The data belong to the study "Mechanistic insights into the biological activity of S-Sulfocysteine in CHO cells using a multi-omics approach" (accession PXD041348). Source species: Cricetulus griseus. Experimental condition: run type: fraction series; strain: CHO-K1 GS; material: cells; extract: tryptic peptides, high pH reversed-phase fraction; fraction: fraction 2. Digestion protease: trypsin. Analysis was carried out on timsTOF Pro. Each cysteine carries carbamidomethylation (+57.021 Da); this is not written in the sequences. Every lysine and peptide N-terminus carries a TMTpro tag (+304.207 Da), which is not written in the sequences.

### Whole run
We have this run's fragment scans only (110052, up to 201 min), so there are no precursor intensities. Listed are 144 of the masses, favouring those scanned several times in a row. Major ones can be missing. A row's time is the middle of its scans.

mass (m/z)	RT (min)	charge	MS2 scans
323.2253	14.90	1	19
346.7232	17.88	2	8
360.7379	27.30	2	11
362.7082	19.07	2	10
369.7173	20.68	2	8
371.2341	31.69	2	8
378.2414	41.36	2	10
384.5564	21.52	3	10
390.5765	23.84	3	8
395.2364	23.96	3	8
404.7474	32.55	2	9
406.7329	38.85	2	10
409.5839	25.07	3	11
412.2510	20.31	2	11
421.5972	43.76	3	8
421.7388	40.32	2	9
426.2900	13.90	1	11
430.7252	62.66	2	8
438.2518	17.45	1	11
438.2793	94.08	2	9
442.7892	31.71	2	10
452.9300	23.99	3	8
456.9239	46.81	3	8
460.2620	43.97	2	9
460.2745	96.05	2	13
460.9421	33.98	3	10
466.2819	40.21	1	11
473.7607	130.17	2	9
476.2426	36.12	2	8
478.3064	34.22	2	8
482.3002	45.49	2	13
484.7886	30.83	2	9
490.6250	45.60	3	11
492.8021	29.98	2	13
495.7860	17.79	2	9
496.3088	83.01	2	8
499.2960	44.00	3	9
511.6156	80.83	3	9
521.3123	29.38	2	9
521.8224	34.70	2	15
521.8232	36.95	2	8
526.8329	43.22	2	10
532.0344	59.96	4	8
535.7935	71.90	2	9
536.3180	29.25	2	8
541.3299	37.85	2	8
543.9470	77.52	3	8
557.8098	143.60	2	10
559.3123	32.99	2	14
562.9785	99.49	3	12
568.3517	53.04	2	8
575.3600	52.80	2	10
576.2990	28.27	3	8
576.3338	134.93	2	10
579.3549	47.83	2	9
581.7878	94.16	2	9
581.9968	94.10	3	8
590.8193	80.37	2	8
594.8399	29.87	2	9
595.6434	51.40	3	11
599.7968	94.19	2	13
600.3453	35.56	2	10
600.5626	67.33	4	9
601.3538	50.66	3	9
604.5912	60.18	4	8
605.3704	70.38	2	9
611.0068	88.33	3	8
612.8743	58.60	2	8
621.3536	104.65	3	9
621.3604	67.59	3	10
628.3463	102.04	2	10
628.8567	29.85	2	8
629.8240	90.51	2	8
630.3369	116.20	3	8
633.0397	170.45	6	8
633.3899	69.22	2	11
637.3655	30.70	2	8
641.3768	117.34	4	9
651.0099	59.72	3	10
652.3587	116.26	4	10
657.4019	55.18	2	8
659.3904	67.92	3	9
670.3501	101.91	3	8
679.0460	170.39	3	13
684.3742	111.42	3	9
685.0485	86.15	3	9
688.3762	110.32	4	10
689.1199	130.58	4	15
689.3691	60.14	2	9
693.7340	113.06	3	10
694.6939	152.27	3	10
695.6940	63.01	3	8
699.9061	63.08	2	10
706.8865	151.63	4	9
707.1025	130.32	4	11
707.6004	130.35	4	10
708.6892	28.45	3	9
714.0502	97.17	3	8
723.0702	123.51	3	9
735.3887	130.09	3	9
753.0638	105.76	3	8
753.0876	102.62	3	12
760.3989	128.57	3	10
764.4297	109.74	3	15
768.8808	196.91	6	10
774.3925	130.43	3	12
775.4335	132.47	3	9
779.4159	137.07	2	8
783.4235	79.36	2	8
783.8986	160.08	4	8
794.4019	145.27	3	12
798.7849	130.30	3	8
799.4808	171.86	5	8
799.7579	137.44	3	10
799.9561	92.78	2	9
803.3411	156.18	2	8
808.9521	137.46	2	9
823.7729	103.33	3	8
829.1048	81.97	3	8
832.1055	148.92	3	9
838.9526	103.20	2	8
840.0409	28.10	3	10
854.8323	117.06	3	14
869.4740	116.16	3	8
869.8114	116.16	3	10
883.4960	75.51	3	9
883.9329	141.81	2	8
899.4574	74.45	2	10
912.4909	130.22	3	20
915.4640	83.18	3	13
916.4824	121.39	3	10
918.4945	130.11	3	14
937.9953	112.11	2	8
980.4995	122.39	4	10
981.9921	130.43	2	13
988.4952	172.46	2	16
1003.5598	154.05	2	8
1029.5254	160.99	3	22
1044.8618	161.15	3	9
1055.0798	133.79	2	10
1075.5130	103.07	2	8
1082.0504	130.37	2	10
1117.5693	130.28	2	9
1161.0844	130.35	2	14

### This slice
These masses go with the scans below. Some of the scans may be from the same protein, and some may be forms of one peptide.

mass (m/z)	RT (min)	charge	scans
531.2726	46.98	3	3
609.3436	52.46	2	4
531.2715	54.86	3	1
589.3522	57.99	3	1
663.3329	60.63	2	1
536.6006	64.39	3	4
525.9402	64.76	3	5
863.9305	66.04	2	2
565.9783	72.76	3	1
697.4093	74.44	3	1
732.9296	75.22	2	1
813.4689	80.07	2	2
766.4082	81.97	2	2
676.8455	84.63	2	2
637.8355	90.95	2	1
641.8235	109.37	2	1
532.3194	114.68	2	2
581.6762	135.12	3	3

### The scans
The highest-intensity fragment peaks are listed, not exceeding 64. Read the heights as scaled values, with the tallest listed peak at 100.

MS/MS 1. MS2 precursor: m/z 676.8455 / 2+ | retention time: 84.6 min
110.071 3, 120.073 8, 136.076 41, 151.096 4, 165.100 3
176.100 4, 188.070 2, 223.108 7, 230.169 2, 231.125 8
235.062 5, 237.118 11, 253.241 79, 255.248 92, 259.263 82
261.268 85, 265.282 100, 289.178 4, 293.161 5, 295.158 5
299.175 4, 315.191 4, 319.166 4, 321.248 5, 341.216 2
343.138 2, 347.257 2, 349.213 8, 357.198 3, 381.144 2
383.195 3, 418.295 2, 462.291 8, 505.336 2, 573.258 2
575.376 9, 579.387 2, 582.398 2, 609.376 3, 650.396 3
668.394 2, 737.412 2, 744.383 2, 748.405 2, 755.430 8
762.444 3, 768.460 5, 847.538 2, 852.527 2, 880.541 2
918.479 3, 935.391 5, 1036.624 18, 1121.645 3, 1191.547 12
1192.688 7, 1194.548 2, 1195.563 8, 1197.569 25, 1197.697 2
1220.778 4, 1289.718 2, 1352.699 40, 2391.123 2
Putative peptide: ISYSYMER
Assignment confidence: 0.55
What each peak is:
- 935.39: y(7)
- 418.30: b(1)
- 505.34: b(2)
- 668.39: b(3)
- 755.43: b(4)
- 918.48: b(5)
- 650.40: b(3)-H2O
- 737.41: b(4)-H2O
- 136.08: Imm-Y

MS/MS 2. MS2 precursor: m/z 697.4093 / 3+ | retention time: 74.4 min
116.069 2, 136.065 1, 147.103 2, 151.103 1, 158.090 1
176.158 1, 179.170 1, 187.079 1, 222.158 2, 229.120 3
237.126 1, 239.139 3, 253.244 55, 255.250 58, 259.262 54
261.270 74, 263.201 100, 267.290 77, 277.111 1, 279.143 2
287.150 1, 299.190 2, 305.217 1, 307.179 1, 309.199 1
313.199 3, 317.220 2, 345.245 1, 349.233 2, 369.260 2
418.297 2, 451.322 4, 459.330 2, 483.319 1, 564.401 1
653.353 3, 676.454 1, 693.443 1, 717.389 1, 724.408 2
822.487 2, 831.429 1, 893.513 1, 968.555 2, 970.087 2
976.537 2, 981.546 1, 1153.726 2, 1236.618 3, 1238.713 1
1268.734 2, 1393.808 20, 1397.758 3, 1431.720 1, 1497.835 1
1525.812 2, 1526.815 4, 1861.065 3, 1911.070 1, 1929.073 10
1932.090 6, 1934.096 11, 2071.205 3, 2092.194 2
Putative peptide: KVETSDEEIK
Assignment confidence: 0.90
What each peak is:
- 451.32: y(1)
- 564.40: y(2)
- 693.44: y(3)
- 822.49: y(4)
- 369.26: b(1)++
- 483.32: b(3)++
- 1268.73: b(6)
- 1397.76: b(7)
- 1526.82: b(8)
- 1236.62: y(8)-H2O

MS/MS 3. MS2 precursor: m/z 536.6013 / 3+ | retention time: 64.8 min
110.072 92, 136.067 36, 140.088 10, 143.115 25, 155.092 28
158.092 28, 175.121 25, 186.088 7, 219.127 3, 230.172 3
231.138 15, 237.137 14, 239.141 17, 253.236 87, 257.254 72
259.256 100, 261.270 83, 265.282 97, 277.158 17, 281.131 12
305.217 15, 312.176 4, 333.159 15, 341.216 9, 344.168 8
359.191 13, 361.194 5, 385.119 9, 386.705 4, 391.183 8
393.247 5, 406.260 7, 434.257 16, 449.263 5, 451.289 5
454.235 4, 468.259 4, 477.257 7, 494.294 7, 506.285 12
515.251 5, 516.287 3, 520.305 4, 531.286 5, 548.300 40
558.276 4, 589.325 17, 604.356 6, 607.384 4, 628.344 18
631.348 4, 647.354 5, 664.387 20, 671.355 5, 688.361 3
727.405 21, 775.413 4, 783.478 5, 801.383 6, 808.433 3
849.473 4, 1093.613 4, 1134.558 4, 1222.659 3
Putative peptide: ENM[+15.9949]GQGIM[+15.9949]VHR
Assignment confidence: 0.95
What each peak is:
- 175.12: y(1)
- 312.18: y(2)
- 558.28: y(4)
- 671.36: y(5)
- 434.26: b(1)
- 548.30: b(2)
- 158.09: y(1)-NH3
- 664.39: y(6)-CH4SO
- 688.36: b(4)-CH4SO
- 406.26: a(1)
- 520.31: a(2)
- 110.07: Imm-H

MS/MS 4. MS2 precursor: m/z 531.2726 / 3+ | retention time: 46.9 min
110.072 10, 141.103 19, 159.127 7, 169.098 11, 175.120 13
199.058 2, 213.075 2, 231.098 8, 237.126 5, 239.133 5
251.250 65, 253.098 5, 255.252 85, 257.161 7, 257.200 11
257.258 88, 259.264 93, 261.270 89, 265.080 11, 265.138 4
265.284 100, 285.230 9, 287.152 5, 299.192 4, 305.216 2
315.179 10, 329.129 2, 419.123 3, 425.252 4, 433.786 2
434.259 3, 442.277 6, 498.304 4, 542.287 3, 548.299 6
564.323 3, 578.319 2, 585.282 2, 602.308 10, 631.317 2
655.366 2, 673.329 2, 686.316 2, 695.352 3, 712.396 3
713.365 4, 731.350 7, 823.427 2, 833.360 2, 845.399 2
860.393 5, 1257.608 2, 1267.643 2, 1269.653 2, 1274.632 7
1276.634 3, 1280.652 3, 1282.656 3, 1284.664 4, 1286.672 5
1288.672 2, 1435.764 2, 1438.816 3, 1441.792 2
Compared with scan 3, the neutral mass is about 15.99 Da lighter. Shared peaks include scan 3's b(1), b(2) and y(1). Shifted by that mass: scan 3's y(4) to 542.29, y(5) to 655.37.
Putative peptide: ENM[+15.9949]GQGIMVHR
Assignment confidence: 0.90
What each peak is:
- 175.12: y(1)
- 542.29: y(4)
- 655.37: y(5)
- 712.40: y(6)
- 434.26: b(1)
- 548.30: b(2)
- 1280.65: b(9)
- 695.35: y(6)-NH3
- 823.43: y(7)-NH3
- 110.07: Imm-H
- 305.22: tag ion

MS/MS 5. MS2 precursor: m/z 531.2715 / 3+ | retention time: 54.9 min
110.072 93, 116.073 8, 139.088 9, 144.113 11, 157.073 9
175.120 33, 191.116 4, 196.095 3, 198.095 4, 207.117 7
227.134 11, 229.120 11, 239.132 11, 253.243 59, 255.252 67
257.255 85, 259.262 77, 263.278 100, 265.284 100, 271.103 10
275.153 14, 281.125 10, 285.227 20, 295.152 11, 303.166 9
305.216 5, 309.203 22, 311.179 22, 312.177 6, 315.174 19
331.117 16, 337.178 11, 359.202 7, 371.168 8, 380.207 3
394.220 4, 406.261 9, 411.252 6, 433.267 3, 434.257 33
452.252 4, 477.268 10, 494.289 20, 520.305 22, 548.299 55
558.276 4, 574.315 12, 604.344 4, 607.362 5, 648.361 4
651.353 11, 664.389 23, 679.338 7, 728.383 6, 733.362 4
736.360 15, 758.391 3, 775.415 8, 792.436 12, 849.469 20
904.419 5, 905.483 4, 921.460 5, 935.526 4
Same precursor as scan 4, but 8 min later. A modification may sit on another residue here, which would move the fragments between the two sites. Recurring here: that scan's b(1), b(2) and y(1).
Putative peptide: ENMGQGIM[+15.9949]VHR
Assignment confidence: 0.99
What each peak is:
- 175.12: y(1)
- 312.18: y(2)
- 411.25: y(3)
- 558.28: y(4)
- 728.38: y(6)
- 434.26: b(1)
- 548.30: b(2)
- 679.34: b(3)
- 736.36: b(4)
- 295.15: y(2)-NH3
- 394.22: y(3)-NH3
- 607.36: y(5)-CH4SO
- 664.39: y(6)-CH4SO
- 849.47: y(8)-CH4SO
- 904.42: b(6)-NH3
- 406.26: a(1)
- 520.31: a(2)
- 651.35: a(3)
- 110.07: Imm-H
- 305.22: tag ion

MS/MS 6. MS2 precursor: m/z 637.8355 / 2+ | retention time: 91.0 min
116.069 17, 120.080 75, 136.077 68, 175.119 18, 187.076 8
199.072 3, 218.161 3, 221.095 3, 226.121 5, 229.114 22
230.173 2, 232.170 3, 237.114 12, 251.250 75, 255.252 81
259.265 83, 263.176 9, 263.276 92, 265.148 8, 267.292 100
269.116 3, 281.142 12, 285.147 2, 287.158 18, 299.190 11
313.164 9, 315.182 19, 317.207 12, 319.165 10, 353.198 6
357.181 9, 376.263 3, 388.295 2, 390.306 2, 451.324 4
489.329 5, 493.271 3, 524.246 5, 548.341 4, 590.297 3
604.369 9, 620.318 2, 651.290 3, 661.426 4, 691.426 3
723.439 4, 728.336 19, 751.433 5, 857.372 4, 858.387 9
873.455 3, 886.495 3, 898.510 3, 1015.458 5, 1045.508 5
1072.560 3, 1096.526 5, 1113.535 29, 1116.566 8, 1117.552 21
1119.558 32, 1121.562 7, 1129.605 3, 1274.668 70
Putative peptide: LEGFYGER
Assignment confidence: 0.98
What each peak is:
- 175.12: y(1)
- 524.25: y(4)
- 728.34: y(6)
- 857.37: y(7)
- 604.37: b(3)
- 751.43: b(4)
- 390.31: a(1)
- 723.44: a(4)
- 1274.67: parent
- 120.08: Imm-F
- 136.08: Imm-Y

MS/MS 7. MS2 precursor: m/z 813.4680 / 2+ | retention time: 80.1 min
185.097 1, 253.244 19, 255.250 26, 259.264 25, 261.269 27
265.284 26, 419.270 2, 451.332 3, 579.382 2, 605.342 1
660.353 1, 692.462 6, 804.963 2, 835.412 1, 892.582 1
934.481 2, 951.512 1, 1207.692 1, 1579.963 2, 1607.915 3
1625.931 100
Putative peptide: NADETVLQK
Assignment confidence: 0.90
What each peak is:
- 579.38: y(2)
- 692.46: y(3)
- 892.58: y(5)
- 1207.69: y(8)
- 835.41: b(5)
- 934.48: b(6)
- 804.96: parent-NH3++
- 1625.93: parent

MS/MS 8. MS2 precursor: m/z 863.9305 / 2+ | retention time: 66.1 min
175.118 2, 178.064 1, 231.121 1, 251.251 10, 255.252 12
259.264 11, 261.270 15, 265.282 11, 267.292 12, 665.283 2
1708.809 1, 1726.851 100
Putative peptide: ATQTQIDAVCCR
Assignment confidence: 0.60
What each peak is:
- 175.12: y(1)
- 665.28: y(5)
- 1726.85: parent

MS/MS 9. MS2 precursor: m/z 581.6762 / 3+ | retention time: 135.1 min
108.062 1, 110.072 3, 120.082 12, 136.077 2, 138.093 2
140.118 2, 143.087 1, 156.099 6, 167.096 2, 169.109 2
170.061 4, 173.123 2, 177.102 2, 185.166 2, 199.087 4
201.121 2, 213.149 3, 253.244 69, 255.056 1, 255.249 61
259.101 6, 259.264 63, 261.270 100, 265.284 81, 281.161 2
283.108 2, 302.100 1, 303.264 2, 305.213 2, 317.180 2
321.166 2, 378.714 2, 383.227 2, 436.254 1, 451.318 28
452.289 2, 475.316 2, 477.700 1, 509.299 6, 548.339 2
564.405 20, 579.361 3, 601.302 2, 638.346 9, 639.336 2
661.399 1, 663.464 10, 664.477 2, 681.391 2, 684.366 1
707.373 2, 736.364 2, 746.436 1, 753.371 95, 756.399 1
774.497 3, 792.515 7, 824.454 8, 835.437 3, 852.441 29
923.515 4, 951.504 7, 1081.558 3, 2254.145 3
Putative peptide: FGEDVVEVIK
Assignment confidence: 0.99
What each peak is:
- 451.32: y(1)
- 564.41: y(2)
- 663.46: y(3)
- 792.52: y(4)
- 452.29: b(1)
- 509.30: b(2)
- 638.35: b(3)
- 753.37: b(4)
- 852.44: b(5)
- 951.50: b(6)
- 774.50: y(4)-H2O
- 923.52: a(6)
- 302.10: internal GED
- 120.08: Imm-F
- 305.21: tag ion

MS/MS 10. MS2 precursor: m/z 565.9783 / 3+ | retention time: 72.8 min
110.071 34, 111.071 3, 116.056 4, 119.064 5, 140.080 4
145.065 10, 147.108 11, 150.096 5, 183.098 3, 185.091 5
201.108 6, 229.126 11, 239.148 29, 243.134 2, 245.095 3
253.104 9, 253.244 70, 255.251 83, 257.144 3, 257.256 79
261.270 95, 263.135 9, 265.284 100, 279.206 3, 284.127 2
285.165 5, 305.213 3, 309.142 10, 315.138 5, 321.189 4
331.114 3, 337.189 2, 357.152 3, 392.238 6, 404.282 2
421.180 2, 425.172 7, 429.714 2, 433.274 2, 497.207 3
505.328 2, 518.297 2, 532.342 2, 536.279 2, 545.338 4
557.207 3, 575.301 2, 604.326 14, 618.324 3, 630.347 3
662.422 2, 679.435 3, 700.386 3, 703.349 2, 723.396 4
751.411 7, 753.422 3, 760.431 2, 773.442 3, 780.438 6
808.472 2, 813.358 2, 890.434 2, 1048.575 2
Putative peptide: SPDFHEEVK
Assignment confidence: 0.90
What each peak is:
- 679.44: y(3)
- 808.47: y(4)
- 604.33: b(3)
- 110.07: Imm-H
- 305.21: tag ion

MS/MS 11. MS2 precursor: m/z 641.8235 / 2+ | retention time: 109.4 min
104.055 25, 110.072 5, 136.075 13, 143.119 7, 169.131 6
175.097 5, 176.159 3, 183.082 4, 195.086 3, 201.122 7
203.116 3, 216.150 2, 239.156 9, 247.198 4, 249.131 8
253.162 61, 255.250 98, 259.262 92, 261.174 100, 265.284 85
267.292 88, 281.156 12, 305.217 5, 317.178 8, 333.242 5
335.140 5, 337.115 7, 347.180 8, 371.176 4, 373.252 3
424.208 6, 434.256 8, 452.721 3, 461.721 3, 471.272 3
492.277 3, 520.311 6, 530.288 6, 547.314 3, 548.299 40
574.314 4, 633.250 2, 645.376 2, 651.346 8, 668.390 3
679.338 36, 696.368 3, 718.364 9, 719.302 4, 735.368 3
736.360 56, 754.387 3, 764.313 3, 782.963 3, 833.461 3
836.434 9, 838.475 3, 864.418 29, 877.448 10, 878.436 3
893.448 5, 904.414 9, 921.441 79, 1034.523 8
Relative to scan 5, the neutral mass is about 309.16 Da lighter. Recurring here: scan 5's b(1), b(2), b(3) and b(4).
Putative peptide: ENMGQGIMV
Assignment confidence: 0.99
What each peak is:
- 434.26: b(1)
- 548.30: b(2)
- 679.34: b(3)
- 736.36: b(4)
- 864.42: b(5)
- 921.44: b(6)
- 1034.52: b(7)
- 530.29: b(2)-H2O
- 904.41: b(6)-NH3
- 651.35: a(3)
- 893.45: a(6)

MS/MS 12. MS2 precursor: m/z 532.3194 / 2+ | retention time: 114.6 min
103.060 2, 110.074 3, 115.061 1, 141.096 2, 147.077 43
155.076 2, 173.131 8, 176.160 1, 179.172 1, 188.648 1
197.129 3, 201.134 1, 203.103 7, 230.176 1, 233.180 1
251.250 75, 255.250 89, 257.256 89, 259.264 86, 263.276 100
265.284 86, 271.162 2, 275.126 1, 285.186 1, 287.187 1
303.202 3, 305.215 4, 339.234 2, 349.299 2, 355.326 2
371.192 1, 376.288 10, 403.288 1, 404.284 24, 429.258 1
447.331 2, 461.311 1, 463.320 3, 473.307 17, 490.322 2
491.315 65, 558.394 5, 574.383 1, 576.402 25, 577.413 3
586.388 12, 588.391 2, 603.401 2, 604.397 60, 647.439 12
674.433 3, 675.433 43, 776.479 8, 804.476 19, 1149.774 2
Putative peptide: VSLAELQ
Assignment confidence: 0.98
What each peak is:
- 147.08: y(1)
- 404.28: b(1)
- 491.32: b(2)
- 604.40: b(3)
- 675.43: b(4)
- 804.48: b(5)
- 371.19: y(3)-H2O
- 473.31: b(2)-H2O
- 586.39: b(3)-H2O
- 376.29: a(1)
- 463.32: a(2)
- 576.40: a(3)
- 647.44: a(4)
- 776.48: a(5)
- 305.22: tag ion

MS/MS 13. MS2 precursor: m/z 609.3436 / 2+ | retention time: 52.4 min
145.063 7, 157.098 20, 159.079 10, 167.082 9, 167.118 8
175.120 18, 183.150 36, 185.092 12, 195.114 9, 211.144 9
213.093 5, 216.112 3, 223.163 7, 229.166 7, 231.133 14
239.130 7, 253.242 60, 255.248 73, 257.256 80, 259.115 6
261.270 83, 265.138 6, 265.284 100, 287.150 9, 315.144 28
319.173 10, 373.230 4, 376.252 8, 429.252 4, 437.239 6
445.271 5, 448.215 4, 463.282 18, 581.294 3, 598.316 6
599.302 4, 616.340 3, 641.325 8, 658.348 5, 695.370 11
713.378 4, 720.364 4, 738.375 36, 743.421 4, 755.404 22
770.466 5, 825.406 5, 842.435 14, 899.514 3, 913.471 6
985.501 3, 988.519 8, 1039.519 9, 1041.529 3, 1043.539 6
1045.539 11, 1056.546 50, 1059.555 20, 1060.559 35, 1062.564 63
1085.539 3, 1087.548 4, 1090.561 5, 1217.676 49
Putative peptide: ASPPLEGSR
Assignment confidence: 0.90
What each peak is:
- 175.12: y(1)
- 319.17: y(3)
- 448.22: y(4)
- 658.35: y(6)
- 755.40: y(7)
- 842.44: y(8)
- 376.25: b(1)
- 463.28: b(2)
- 770.47: b(5)
- 899.51: b(6)
- 641.33: y(6)-NH3
- 738.38: y(7)-NH3
- 825.41: y(8)-NH3
- 445.27: b(2)-H2O
- 1217.68: parent

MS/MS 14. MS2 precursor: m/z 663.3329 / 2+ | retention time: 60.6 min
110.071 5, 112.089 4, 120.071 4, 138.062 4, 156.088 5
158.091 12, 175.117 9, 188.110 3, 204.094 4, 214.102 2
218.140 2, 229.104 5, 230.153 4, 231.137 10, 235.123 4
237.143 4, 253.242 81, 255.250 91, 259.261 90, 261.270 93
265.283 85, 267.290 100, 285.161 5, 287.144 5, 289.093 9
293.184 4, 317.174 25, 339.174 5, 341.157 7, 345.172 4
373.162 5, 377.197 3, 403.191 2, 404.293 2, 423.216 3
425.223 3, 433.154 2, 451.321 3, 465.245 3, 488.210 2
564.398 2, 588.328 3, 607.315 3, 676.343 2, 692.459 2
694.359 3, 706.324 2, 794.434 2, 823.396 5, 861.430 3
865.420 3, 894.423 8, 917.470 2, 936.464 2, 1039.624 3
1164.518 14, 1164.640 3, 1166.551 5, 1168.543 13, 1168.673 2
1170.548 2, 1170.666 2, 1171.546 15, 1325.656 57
Putative peptide: CAASEAWAR
Assignment confidence: 0.90
What each peak is:
- 175.12: y(1)
- 861.43: y(8)
- 465.25: b(1)
- 607.32: b(3)
- 694.36: b(4)
- 823.40: b(5)
- 894.42: b(6)
- 158.09: y(1)-NH3
- 676.34: b(4)-H2O
- 1325.66: parent

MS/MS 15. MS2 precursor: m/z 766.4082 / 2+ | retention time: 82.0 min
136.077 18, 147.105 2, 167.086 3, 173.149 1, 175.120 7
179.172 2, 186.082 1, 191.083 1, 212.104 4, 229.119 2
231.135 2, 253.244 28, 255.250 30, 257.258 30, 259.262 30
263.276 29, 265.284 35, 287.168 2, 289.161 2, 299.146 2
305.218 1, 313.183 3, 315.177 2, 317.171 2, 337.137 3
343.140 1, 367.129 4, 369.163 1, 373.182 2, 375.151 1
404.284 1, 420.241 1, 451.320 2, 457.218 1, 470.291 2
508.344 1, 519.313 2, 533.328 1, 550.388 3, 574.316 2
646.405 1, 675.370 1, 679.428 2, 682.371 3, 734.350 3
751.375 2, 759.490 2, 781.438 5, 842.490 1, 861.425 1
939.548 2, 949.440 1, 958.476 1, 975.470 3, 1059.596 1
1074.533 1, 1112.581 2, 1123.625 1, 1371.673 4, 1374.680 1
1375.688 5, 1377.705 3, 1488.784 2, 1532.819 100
Putative peptide: DVYVPNTTYR
Assignment confidence: 0.90
What each peak is:
- 175.12: y(1)
- 751.38: y(6)
- 1112.58: y(9)
- 420.24: b(1)
- 519.31: b(2)
- 682.37: b(3)
- 781.44: b(4)
- 734.35: y(6)-NH3
- 136.08: Imm-Y

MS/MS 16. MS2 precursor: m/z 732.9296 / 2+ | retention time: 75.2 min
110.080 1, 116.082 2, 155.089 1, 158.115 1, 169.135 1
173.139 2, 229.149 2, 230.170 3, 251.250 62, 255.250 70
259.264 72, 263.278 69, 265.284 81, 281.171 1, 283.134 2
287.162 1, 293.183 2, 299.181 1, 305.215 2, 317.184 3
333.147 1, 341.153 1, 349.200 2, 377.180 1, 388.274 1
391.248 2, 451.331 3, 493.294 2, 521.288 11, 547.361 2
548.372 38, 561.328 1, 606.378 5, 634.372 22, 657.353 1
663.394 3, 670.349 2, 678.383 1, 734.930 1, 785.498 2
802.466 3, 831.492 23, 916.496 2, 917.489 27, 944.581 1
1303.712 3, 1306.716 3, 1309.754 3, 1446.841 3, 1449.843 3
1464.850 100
Putative peptide: SEIPADPK
Assignment confidence: 0.90
What each peak is:
- 548.37: y(2)
- 663.39: y(3)
- 831.49: y(5)
- 944.58: y(6)
- 521.29: b(2)
- 634.37: b(3)
- 802.47: b(5)
- 917.49: b(6)
- 493.29: a(2)
- 606.38: a(3)
- 1464.85: parent
- 305.22: tag ion

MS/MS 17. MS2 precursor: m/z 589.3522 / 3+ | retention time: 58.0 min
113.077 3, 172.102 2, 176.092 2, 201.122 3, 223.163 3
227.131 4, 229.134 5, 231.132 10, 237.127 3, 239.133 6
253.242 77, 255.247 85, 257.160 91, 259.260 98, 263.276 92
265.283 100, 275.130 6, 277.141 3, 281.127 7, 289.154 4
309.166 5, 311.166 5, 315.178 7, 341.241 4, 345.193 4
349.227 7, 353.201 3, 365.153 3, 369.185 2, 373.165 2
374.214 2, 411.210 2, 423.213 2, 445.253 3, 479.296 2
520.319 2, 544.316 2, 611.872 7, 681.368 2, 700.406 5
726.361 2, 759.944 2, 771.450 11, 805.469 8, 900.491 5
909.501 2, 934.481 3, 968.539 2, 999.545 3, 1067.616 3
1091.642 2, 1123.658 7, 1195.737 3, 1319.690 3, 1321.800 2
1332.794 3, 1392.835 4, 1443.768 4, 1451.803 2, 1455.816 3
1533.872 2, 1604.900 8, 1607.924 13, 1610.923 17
Putative peptide: EKEAGVVAQAR
Assignment confidence: 0.90
What each peak is:
- 374.21: y(3)
- 445.25: y(4)
- 544.32: y(5)
- 700.41: y(7)
- 771.45: y(8)
- 900.49: y(9)
- 1332.79: y(10)
- 1123.66: b(5)
- 611.87: b(6)++
- 1321.80: b(7)
- 1392.84: b(8)
- 229.13: y(2)-NH3

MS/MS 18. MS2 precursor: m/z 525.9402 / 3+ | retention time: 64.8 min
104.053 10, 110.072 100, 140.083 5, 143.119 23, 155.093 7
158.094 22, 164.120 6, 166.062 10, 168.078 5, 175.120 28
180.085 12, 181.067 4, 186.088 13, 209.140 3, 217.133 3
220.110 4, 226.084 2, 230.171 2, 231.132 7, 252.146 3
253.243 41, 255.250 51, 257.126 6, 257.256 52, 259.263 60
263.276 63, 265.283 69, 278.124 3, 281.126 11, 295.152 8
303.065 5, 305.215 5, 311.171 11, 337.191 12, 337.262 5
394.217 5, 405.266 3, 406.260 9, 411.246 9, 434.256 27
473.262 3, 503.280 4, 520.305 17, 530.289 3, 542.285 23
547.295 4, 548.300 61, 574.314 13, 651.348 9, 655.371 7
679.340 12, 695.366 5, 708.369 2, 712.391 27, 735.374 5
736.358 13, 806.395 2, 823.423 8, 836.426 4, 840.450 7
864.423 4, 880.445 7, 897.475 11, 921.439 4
Compared with scan 5, this peptide measures about 15.99 Da lighter. The peaks in common include scan 5's b(1), b(2), b(3), b(4), y(1) and y(3). Moved by the same mass: scan 5's y(4) to 542.29, y(6) to 712.39.
Putative peptide: ENMGQGIMVHR
Assignment confidence: 0.99
What each peak is:
- 175.12: y(1)
- 411.25: y(3)
- 542.29: y(4)
- 655.37: y(5)
- 712.39: y(6)
- 840.45: y(7)
- 897.48: y(8)
- 434.26: b(1)
- 548.30: b(2)
- 679.34: b(3)
- 736.36: b(4)
- 864.42: b(5)
- 921.44: b(6)
- 158.09: y(1)-NH3
- 295.15: y(2)-NH3
- 394.22: y(3)-NH3
- 695.37: y(6)-NH3
- 823.42: y(7)-NH3
- 880.45: y(8)-NH3
- 530.29: b(2)-H2O
- 406.26: a(1)
- 520.31: a(2)
- 651.35: a(3)
- 708.37: a(4)
- 836.43: a(5)
- 186.09: internal GQ
- 104.05: Imm-M
- 110.07: Imm-H
- 305.22: tag ion

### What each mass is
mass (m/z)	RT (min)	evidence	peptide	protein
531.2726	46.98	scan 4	ENM[+15.9949]GQGIMVHR	Epoxide hydrolase (A0A8C2QP60)
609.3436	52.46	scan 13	ASPPLEGSR	Epoxide hydrolase (A0A8C2QP60)
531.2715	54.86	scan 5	ENMGQGIM[+15.9949]VHR	Epoxide hydrolase (A0A8C2QP60)
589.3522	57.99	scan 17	EKEAGVVAQAR	NAD-capped RNA hydrolase NUDT12 (A0A8C2LJW4)
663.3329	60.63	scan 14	CAASEAWAR	Heatr5a
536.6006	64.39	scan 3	ENM[+15.9949]GQGIM[+15.9949]VHR	Epoxide hydrolase (A0A8C2QP60)
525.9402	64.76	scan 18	ENMGQGIMVHR	Epoxide hydrolase (A0A8C2QP60)
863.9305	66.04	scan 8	ATQTQIDAVCCR (uncertain)	Heatr5a, if the peptide is right
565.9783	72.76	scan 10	SPDFHEEVK	Dock7
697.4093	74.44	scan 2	KVETSDEEIK	Epoxide hydrolase (A0A8C2QP60)
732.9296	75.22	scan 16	SEIPADPK	Dock7
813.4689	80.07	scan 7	NADETVLQK	Dock7
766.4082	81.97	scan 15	DVYVPNTTYR	Dock7
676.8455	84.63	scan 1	ISYSYMER (uncertain)	Epoxide hydrolase (A0A8C2QP60), if the peptide is right
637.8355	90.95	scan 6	LEGFYGER	Dock7
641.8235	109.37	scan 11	ENMGQGIMV	Epoxide hydrolase (A0A8C2QP60)
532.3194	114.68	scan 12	VSLAELQ	Epoxide hydrolase (A0A8C2QP60)
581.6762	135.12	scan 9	FGEDVVEVIK	Dock7

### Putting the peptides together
- Scans 2, 3, 4, 5, 11, 12, 13 and 18: 5 peptides of Epoxide hydrolase (LOC100758590, A0A8C2QP60). These scans cover residues 52-61, 72-80, 376-386 and 449-455 of its 455 residues. Scan 1 may belong here too.
- Scans 6, 7, 9, 10, 15 and 16: 6 peptides of Dedicator of cytokinesis 7 (Dock7, A0A8C2MF64). These scans cover residues 552-561, 625-633, 1337-1345, 1867-1884 and 2036-2043 of its 2130 residues.